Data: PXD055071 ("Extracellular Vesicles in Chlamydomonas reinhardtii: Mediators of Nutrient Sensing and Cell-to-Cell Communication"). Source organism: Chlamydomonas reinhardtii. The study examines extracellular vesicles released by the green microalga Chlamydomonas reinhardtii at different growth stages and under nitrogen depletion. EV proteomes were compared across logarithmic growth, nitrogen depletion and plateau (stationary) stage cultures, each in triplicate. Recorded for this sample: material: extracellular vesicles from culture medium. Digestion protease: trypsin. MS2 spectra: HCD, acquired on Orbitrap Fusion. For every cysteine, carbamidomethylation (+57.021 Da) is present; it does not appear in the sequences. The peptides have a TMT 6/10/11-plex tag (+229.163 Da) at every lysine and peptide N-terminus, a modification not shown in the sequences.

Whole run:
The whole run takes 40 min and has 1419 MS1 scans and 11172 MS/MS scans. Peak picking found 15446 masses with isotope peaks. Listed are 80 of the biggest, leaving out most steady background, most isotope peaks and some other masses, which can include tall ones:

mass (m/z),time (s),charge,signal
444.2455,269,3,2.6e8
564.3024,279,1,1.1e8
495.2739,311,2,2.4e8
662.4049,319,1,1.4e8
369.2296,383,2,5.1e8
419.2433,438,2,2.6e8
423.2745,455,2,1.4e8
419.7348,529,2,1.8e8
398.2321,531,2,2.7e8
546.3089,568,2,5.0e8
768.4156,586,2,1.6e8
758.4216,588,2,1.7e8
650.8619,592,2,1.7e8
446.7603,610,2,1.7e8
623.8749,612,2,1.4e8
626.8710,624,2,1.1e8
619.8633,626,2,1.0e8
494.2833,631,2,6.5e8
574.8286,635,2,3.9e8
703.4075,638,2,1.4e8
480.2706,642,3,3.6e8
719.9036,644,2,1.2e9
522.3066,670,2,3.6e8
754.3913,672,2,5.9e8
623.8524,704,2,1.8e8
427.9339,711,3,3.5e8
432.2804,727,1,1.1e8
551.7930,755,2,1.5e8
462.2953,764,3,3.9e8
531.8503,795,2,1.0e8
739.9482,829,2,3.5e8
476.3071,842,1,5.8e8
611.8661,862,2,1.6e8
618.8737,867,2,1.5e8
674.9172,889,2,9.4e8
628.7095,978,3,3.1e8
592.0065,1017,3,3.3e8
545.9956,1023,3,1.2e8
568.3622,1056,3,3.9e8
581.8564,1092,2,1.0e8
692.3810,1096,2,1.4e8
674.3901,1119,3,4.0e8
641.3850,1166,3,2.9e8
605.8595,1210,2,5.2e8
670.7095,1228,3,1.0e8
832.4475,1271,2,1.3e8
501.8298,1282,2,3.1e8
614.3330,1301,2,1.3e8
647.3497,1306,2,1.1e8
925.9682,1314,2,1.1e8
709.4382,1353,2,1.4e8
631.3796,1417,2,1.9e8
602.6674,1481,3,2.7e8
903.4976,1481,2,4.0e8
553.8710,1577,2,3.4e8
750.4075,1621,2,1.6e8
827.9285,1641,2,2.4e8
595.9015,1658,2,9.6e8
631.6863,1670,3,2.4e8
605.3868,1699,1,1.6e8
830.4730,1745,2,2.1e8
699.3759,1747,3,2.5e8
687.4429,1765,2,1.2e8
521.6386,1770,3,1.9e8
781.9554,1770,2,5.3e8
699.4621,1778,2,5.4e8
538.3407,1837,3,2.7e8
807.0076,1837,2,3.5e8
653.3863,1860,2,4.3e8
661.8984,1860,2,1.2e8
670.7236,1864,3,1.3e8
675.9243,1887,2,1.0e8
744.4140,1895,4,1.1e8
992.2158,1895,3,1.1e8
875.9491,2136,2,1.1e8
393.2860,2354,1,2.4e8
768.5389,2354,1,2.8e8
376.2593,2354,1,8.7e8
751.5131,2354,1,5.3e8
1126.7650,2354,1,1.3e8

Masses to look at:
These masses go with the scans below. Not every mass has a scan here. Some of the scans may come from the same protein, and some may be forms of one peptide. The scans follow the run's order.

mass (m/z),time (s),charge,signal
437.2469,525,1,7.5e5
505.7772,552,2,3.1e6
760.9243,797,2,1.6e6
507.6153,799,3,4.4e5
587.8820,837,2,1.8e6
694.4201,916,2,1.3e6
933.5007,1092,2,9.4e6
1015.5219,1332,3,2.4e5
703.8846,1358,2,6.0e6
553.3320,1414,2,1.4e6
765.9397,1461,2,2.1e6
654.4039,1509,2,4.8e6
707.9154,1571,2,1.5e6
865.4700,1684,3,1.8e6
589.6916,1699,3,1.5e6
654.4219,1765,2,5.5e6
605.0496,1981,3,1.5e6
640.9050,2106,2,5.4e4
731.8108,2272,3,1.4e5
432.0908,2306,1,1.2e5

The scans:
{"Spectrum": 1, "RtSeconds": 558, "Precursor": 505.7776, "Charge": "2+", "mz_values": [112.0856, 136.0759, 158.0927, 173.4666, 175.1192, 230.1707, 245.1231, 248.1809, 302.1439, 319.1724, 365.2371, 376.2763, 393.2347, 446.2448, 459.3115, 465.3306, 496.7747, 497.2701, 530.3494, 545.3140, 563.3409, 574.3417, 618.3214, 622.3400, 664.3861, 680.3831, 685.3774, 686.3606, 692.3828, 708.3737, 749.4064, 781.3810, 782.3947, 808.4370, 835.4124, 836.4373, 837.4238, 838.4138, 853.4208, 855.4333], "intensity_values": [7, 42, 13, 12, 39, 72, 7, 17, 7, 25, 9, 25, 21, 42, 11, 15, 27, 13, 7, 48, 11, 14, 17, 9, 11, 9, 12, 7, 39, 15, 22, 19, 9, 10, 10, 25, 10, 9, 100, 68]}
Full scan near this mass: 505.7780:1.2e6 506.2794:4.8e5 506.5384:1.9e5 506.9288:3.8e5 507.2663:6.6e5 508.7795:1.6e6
Annotated peaks:
tag ion	230.1707
immonium Y	136.0759
b4	692.3828
y1	175.1192
precursor-H2O^2	496.7747
b6	836.4373
y3	319.1724
b5	749.4064
b1	393.2347
y6	618.3214
y1-NH3	158.0927
precursor-NH3^2	497.2701
b3	563.3409
a4	664.3861
a6	808.4370
a1	365.2371
immonium R-NH3	112.0856
y3-NH3	302.1439
y2-NH3	245.1231
Proposed sequence: YIGEGSR - fairly confident
Protein: AAA+ ATPase domain-containing protein (CHLRE_04g216600v5, A0A2K3DTA6)

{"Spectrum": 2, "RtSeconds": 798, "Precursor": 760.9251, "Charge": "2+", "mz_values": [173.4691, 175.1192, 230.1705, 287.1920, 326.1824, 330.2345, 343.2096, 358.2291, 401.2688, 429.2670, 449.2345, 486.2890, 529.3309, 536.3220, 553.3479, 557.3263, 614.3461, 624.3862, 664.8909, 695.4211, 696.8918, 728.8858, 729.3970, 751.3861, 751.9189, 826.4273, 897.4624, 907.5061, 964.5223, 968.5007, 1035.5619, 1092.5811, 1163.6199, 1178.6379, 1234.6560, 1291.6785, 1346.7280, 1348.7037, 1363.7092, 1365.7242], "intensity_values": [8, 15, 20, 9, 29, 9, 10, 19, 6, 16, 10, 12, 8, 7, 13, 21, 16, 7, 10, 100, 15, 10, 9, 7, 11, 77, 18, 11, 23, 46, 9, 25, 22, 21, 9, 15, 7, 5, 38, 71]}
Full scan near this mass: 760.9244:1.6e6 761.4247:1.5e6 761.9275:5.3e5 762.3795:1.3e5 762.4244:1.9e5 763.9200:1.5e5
Annotated peaks:
y7	695.4211
b8	826.4273
b10	968.5007
y3-NH3	326.1824
y12	1092.5811
y10	964.5223
y13	1163.6199
b5	557.3263
b12	1178.6379
tag ion	230.1705
b2	358.2291
b9	897.4624
b3	429.2670
b6	614.3461
y1	175.1192
y5	553.3479
b4	486.2890
precursor-H2O^2	751.9189
y9	907.5061
y3	343.2096
y11	1035.5619
a2	330.2345
y14	1234.6560
b1	287.1920
a5	529.3309
y5-NH3	536.3220
y6	624.3862
b14	1346.7280
a3	401.2688
Proposed sequence: GAAGAGPDAAPLPAR - confident
Protein: Uncharacterized protein (CHLRE_09g395769v5, A0A2K3DEL0)

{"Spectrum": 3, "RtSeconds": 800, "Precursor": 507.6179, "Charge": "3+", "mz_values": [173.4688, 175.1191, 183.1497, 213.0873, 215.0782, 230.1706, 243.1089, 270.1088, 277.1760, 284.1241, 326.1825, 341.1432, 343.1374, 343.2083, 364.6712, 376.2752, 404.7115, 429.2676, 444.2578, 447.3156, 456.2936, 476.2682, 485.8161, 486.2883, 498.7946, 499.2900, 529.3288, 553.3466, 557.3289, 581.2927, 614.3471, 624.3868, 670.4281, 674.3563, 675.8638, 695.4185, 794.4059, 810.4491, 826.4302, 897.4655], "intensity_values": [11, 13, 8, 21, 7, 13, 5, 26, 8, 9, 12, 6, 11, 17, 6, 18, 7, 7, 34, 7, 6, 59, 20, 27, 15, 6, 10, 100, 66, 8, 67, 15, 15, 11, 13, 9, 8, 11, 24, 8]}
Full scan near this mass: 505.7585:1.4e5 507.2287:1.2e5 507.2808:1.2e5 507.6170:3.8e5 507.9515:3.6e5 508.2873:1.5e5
Same neutral mass as scan 2, in a different charge state and at about the same time. Shared peaks include that scan's b6, b8, b9, y1, y3, y5, y6 and y7.
Annotated peaks:
y5	553.3466
b6	614.3471
b5	557.3289
b4	486.2883
internal GPD	270.1088
b8	826.4302
internal PD	213.0873
y3	343.2083
y6	624.3868
y1	175.1191
tag ion	230.1706
y3-NH3	326.1825
y8	810.4491
a5	529.3288
y7	695.4185
internal PDA	284.1241
b9	897.4655
y5^2	277.1760
b3	429.2676
internal AGPD	341.1432
y4	456.2936
Proposed sequence: GAAGAGPDAAPLPAR - confident
Protein: Uncharacterized protein (CHLRE_09g395769v5, A0A2K3DEL0)

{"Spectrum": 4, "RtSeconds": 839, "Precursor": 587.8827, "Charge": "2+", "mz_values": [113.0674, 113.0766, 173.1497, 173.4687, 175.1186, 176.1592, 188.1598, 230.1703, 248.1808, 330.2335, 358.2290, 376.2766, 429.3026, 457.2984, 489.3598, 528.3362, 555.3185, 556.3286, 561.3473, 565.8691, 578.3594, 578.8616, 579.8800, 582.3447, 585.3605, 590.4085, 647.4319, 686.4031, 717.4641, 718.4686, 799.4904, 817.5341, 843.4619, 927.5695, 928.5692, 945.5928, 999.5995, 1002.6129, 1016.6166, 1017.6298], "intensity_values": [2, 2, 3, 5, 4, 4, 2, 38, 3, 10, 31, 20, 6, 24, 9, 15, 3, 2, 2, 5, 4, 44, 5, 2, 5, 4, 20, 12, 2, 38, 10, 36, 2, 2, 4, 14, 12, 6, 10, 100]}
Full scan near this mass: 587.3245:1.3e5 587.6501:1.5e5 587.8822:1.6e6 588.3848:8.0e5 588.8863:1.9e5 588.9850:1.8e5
Annotated peaks:
tag ion	230.1703
y5	718.4686
y6	817.5341
b1	358.2290
b2	457.2984
y1	376.2766
y4	647.4319
b3	528.3362
b5	686.4031
a1	330.2335
b6	799.4904
y2	489.3598
a2	429.3026
b4	585.3605
y3	590.4085
Proposed sequence: QVAGTLK - confident
Protein: ATP synthase subunit alpha (atpA, Q96550)

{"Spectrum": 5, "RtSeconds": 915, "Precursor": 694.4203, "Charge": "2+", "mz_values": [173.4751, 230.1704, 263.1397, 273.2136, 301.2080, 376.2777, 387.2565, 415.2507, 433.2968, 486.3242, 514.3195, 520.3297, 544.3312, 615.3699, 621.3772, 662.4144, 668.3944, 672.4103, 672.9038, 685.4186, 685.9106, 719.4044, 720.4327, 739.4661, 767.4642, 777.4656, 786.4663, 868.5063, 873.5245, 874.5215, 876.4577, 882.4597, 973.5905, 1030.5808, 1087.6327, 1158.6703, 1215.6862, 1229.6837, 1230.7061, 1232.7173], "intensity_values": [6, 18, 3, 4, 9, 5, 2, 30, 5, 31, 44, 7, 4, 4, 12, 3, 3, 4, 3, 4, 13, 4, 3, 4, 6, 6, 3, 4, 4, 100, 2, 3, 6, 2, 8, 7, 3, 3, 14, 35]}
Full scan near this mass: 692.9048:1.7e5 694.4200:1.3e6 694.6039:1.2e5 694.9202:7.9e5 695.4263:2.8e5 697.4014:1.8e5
Annotated peaks:
y7	874.5215
b3	514.3195
a3	486.3242
b2	415.2507
tag ion	230.1704
precursor-NH3^2	685.9106
y4	621.3772
b1	301.2080
y9	1087.6327
y3	520.3297
y6	777.4656
b6	767.4642
y8	973.5905
y2	433.2968
y1	376.2777
precursor-H2O^2	685.4186
a6	739.4661
a1	273.2136
b7	868.5063
b5	668.3944
a2	387.2565
Proposed sequence: ANVPGVTSGK - confident
Protein: Peptidase S9 prolyl oligopeptidase catalytic domain-containing protein (CHLRE_16g692650v5, A0A2K3CSJ3)

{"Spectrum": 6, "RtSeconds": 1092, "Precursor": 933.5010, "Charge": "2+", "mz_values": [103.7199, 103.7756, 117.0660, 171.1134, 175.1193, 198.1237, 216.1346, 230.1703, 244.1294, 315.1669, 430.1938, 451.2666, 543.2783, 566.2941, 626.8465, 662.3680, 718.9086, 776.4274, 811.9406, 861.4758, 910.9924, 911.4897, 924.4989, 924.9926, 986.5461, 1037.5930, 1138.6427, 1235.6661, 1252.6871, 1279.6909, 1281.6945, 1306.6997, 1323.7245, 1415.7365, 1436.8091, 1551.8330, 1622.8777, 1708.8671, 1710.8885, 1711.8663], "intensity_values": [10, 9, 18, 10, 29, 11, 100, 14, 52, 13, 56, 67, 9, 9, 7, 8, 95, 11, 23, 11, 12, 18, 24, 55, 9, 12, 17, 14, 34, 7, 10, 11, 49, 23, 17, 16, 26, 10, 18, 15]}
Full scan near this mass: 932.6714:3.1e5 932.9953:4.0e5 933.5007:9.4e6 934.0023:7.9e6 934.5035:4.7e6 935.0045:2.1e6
Annotated peaks: -
Proposed sequence: unassigned

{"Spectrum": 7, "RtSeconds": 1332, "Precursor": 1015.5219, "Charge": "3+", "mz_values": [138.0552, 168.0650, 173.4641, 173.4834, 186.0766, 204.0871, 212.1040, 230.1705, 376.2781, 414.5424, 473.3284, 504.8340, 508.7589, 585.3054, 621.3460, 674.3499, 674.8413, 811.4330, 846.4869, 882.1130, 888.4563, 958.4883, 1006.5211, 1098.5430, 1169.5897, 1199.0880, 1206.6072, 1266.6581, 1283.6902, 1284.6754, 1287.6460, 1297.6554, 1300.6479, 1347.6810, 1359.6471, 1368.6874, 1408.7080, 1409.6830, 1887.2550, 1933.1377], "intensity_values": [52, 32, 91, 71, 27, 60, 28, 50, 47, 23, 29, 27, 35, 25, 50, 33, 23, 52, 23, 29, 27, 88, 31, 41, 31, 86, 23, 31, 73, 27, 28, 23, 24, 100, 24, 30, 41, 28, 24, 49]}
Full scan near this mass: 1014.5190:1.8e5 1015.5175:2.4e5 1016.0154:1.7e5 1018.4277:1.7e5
Annotated peaks:
y9	1347.6810
b10	958.4883
y9-CH4SO	1283.6902
b9	811.4330
tag ion	230.1705
y1	376.2781
y9^2	674.3499
b13	1169.5897
y18-NH3^2	1006.5211
b16	1368.6874
internal GPG	212.1040
y5	846.4869
b15	1297.6554
Proposed sequence: AGPGGGAGGFGPGGAAGGTLPEQM(+15.99)DNLQK with an M+1 precursor - fairly confident
Protein: Uncharacterized protein (CHLRE_09g395769v5, A0A2K3DEL0)

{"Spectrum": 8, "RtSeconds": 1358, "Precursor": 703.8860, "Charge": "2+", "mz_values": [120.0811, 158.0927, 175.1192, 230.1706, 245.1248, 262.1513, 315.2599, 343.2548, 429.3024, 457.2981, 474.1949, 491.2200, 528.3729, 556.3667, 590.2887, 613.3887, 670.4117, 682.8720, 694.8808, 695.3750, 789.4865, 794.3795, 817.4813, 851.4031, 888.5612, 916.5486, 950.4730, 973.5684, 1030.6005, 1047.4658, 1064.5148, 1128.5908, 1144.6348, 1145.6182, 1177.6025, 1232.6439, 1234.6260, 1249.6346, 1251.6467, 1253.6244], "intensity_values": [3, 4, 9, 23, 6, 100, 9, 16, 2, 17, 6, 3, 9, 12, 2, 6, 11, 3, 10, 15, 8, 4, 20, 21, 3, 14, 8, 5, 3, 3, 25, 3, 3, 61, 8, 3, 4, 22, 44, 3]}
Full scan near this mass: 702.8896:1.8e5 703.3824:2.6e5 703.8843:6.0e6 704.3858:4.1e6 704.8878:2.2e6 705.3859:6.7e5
Annotated peaks:
y2	262.1513
b10	1145.6182
y11	1064.5148
tag ion	230.1706
y9	851.4031
b6	817.4813
b2	457.2981
b1	343.2548
precursor-NH3^2	695.3750
b7	916.5486
b3	556.3667
b5	670.4117
precursor-H2O^2	694.8808
y1	175.1192
a1	315.2599
a3	528.3729
y10	950.4730
a6	789.4865
b4	613.3887
y2-NH3	245.1248
y5-NH3	474.1949
b8	973.5684
y8	794.3795
y1-NH3	158.0927
b11	1232.6439
b10-NH3	1128.5908
immonium F	120.0811
y5	491.2200
a2	429.3024
y6	590.2887
Proposed sequence: LNVGGFVGGDSR - confident
Protein: Uncharacterized protein (CHLRE_09g395769v5, A0A2K3DEL0)

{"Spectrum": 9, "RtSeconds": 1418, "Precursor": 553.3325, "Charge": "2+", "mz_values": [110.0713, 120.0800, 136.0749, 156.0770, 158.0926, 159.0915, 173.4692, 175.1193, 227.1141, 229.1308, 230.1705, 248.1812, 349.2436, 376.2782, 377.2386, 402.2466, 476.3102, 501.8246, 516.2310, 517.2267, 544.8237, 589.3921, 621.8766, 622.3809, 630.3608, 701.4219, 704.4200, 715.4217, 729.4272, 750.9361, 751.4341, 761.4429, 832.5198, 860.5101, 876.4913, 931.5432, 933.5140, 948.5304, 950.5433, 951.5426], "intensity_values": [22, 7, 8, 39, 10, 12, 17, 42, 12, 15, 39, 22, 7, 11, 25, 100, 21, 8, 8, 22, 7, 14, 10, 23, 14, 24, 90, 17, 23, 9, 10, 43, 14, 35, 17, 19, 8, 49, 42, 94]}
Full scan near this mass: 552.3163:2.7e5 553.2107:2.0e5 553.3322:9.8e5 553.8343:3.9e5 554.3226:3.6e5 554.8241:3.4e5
Annotated peaks:
y4	402.2466
b4	704.4200
b5	761.4429
y1	175.1193
tag ion	230.1705
b6	860.5101
b1	377.2386
y7	729.4272
b2	476.3102
b7	931.5432
y2-NH3	229.1308
a6	832.5198
b3	589.3921
y6	630.3608
y1-NH3	158.0926
immonium F	120.0800
a1	349.2436
precursor-NH3^2	544.8237
Proposed sequence: FVLDGVAR - confident
Protein: 3-phosphoshikimate 1-carboxyvinyltransferase (CHLRE_03g181300v5, A8JH48)

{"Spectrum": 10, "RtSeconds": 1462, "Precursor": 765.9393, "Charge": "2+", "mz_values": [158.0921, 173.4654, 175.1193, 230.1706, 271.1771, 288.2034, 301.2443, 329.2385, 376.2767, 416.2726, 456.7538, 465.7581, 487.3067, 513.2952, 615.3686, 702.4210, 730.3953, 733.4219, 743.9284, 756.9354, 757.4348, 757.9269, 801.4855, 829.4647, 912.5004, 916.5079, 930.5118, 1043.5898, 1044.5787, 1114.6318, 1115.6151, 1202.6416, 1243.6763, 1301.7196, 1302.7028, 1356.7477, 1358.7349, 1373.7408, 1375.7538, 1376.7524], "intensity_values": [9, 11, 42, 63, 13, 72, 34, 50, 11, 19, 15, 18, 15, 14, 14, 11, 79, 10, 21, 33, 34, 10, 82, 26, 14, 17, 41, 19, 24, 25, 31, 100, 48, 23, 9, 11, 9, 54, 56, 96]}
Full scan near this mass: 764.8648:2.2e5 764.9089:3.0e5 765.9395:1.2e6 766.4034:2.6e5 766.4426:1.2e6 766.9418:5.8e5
Annotated peaks:
y11	1202.6416
y7	801.4855
b5	730.3953
y2	288.2034
tag ion	230.1706
b1	329.2385
b10	1243.6763
y1	175.1193
b7	930.5118
precursor-H2O^2+i	757.4348
a1	301.2443
precursor-H2O^2	756.9354
y10	1115.6151
b6	829.4647
b9	1114.6318
y9	1044.5787
b2	416.2726
b8	1043.5898
y8	916.5079
b3	487.3067
b7-H2O	912.5004
b4	615.3686
y2-NH3	271.1771
b11	1356.7477
y6	702.4210
y1-NH3	158.0921
Proposed sequence: VSAQDVTLAELR - confident
Protein: DUF1421 domain-containing protein (CHLRE_13g590650v5, A0A2K3D123)

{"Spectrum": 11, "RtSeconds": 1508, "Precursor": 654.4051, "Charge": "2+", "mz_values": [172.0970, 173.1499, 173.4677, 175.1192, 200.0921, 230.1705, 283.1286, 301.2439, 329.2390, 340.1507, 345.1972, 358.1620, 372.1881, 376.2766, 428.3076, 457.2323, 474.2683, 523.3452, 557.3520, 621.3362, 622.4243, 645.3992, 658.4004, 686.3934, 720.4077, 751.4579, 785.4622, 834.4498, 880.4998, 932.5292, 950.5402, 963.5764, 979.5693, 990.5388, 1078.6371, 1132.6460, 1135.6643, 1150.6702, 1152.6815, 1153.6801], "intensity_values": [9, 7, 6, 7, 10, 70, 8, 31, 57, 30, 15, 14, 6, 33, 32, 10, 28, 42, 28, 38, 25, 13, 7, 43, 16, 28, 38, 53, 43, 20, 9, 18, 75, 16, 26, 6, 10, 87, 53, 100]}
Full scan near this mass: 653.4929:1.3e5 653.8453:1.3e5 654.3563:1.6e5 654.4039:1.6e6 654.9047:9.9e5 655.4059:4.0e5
Annotated peaks:
y6	979.5693
tag ion	230.1705
b1	329.2390
y5	880.4998
b4	686.3934
y2	523.3452
b5	785.4622
y1	376.2766
b2	428.3076
a1	301.2439
internal VEE-H2O	340.1507
b3	557.3520
y4	751.4579
b6	932.5292
internal VEE	358.1620
precursor-H2O^2	645.3992
internal VEEV	457.2323
a4	658.4004
Proposed sequence: VVEEVFK - confident
Protein: Uncharacterized protein (CHLRE_16g677000v5, A0A2K3CVB0)

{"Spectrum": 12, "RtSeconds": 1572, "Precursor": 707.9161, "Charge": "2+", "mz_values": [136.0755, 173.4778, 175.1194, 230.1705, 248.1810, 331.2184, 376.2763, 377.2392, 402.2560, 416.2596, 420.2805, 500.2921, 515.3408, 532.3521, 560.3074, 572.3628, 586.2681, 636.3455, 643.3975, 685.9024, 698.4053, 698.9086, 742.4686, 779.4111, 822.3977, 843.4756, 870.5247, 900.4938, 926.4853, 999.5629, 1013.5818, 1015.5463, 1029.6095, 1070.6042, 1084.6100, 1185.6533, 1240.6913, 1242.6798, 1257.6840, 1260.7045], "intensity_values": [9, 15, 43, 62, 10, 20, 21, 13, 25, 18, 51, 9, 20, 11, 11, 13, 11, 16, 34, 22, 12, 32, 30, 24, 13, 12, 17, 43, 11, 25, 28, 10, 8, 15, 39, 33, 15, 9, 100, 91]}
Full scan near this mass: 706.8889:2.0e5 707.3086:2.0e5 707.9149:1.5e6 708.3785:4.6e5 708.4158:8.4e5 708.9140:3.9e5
Annotated peaks:
tag ion	230.1705
y1	175.1194
y9	900.4938
y11	1084.6100
b5	643.3975
precursor-H2O^2	698.9086
b6	742.4686
y10	1013.5818
b2	402.2560
b8	999.5629
b1	331.2184
b3	515.3408
y4	416.2596
b7	870.5247
b9	1070.6042
b4	572.3628
y8	843.4756
Proposed sequence: TALGAVQEALGR - confident
Protein: Uncharacterized protein (CHLRE_13g586200v5, A8HUJ5)

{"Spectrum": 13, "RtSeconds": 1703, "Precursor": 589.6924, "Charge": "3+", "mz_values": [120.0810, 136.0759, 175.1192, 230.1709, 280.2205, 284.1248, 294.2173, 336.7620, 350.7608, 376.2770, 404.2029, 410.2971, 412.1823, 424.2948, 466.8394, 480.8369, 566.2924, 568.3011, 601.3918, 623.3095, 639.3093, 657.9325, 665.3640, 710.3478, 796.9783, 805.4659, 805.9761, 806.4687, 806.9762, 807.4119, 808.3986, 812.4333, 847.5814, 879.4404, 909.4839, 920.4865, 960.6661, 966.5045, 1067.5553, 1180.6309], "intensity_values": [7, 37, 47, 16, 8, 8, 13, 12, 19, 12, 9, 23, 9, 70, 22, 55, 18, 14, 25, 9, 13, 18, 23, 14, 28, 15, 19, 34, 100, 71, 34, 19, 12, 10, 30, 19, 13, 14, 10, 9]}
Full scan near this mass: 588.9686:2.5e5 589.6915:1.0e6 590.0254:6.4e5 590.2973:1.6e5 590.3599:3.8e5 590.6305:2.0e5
Annotated peaks:
b3^2	424.2948
b4^2	480.8369
y1	175.1192
immonium Y	136.0759
b10^2	796.9783
b7^2	601.3918
b2^2	350.7608
y8	920.4865
y4	566.2924
b8^2	657.9325
tag ion	230.1709
y6	710.3478
b1^2	294.2173
b4	960.6661
b3	847.5814
y9	1067.5553
y5	623.3095
y7^2	404.2029
y10	1180.6309
immonium F	120.0810
Proposed sequence: KLFLPSGLYDR - confident
Protein: Chlorophyll a-b binding protein, chloroplastic (lhcb5, Q9FEK6)

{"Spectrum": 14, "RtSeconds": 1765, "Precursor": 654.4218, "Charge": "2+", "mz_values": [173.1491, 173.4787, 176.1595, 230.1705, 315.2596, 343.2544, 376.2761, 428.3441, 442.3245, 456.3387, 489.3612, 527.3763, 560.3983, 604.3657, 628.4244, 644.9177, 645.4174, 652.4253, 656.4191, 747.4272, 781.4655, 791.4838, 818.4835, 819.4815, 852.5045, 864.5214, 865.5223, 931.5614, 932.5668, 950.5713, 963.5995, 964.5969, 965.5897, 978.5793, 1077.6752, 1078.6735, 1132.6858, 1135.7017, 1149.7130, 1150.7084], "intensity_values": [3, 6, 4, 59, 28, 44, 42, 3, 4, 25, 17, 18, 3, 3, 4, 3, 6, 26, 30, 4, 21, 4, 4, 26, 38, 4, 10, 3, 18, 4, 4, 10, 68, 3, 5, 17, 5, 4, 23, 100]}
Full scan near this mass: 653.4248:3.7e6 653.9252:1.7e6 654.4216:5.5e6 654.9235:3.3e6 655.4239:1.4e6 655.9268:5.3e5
Annotated peaks:
y6	965.5897
tag ion	230.1705
b1	343.2544
y1	376.2761
y5	852.5045
b4	656.4191
a1	315.2596
b5	819.4815
y3	652.4253
b2	456.3387
y4	781.4655
b6	932.5668
b3	527.3763
y2	489.3612
precursor-H2O^2	645.4174
a5	791.4838
a4	628.4244
a2	428.3441
Proposed sequence: ILAEYIK - confident
Protein: Uncharacterized protein (CHLRE_06g262250v5, A8HXA2)

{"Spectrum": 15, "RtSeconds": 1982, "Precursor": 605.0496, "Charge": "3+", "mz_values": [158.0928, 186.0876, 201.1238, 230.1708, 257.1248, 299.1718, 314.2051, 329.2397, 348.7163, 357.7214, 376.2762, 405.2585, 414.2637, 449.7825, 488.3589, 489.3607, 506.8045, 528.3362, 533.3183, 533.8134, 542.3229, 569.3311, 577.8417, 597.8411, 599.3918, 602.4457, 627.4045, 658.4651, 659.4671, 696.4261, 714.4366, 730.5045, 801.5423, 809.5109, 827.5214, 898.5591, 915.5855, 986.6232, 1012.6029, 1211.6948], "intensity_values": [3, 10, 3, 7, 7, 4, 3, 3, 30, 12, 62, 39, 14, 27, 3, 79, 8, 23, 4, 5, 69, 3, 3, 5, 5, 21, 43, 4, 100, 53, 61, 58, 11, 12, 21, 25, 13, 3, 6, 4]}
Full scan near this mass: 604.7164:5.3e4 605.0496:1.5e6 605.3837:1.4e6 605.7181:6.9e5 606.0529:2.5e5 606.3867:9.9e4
Annotated peaks: -
Proposed sequence: not identified

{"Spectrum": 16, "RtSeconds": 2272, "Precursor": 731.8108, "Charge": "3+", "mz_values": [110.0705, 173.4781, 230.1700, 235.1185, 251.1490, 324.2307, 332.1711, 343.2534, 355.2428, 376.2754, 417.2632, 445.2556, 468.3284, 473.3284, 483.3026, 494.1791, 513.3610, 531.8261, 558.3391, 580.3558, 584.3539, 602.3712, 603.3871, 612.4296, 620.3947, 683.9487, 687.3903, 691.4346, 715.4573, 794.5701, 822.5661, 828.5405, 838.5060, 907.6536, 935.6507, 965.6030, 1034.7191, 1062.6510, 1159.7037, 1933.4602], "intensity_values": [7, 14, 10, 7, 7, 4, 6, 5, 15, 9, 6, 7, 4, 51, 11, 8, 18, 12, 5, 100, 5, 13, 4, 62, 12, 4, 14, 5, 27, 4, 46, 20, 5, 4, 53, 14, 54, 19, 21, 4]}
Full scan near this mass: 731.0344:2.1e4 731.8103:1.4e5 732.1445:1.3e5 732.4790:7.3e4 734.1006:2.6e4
Annotated peaks:
y8^2	580.3558
b4	612.4296
b8	1034.7191
b7	935.6507
y2	473.3284
b6	822.5661
y4	715.4573
y8	1159.7037
y5	828.5405
y7	1062.6510
b3	513.3610
y6	965.6030
y3	602.3712
y7^2	531.8261
y6^2	483.3026
tag ion	230.1700
y1	376.2754
immonium H	110.0705
internal HL	251.1490
internal PH	235.1185
internal PPHL	445.2556
internal PPH	332.1711
internal PPHLL	558.3391
b1	343.2534
a6	794.5701
internal PLL	324.2307
a7	907.6536
Proposed sequence: LGLVPLLVPPHLLEPK - confident
Protein: DNA-directed RNA polymerases I and III subunit RPAC1 (CHLRE_07g313302v5, A0A2K3DII1)

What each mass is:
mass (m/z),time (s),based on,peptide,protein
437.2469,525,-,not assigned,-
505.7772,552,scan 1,YIGEGSR,AAA+ ATPase domain-containing protein (A0A2K3DTA6)
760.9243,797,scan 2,GAAGAGPDAAPLPAR,Uncharacterized protein (A0A2K3DEL0)
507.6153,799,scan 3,GAAGAGPDAAPLPAR,Uncharacterized protein (A0A2K3DEL0)
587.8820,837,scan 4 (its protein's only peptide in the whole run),QVAGTLK,atpA (rests on one peptide)
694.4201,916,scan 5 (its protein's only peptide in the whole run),ANVPGVTSGK,Peptidase S9 prolyl oligopeptidase catalytic domain-containing protein (A0A2K3CSJ3) (rests on one peptide)
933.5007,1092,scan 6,not assigned,-
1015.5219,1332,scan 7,AGPGGGAGGFGPGGAAGGTLPEQM(+15.99)DNLQK with an M+1 precursor,Uncharacterized protein (A0A2K3DEL0)
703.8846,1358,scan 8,LNVGGFVGGDSR,Uncharacterized protein (A0A2K3DEL0)
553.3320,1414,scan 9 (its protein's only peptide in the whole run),FVLDGVAR,3-phosphoshikimate 1-carboxyvinyltransferase (A8JH48) (rests on one peptide)
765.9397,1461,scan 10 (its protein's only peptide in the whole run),VSAQDVTLAELR,DUF1421 domain-containing protein (A0A2K3D123) (rests on one peptide)
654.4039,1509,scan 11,VVEEVFK,Uncharacterized protein (A0A2K3CVB0)
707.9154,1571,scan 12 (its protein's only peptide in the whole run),TALGAVQEALGR,Uncharacterized protein (A8HUJ5) (rests on one peptide)
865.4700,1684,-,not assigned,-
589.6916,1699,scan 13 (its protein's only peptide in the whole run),KLFLPSGLYDR,lhcb5 (rests on one peptide)
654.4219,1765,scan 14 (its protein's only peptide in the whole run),ILAEYIK,Uncharacterized protein (A8HXA2) (rests on one peptide)
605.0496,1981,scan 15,not assigned,-
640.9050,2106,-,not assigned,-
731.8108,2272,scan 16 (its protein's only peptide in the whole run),LGLVPLLVPPHLLEPK,DNA-directed RNA polymerases I and III subunit RPAC1 (A0A2K3DII1) (rests on one peptide)
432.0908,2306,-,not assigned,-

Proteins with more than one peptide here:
- Scans 2, 3, 7 and 8: 3 peptides of Uncharacterized protein (CHLRE_09g395769v5, A0A2K3DEL0). These scans cover residues 134-145, 1226-1254 and 2759-2773 of its 3304 residues.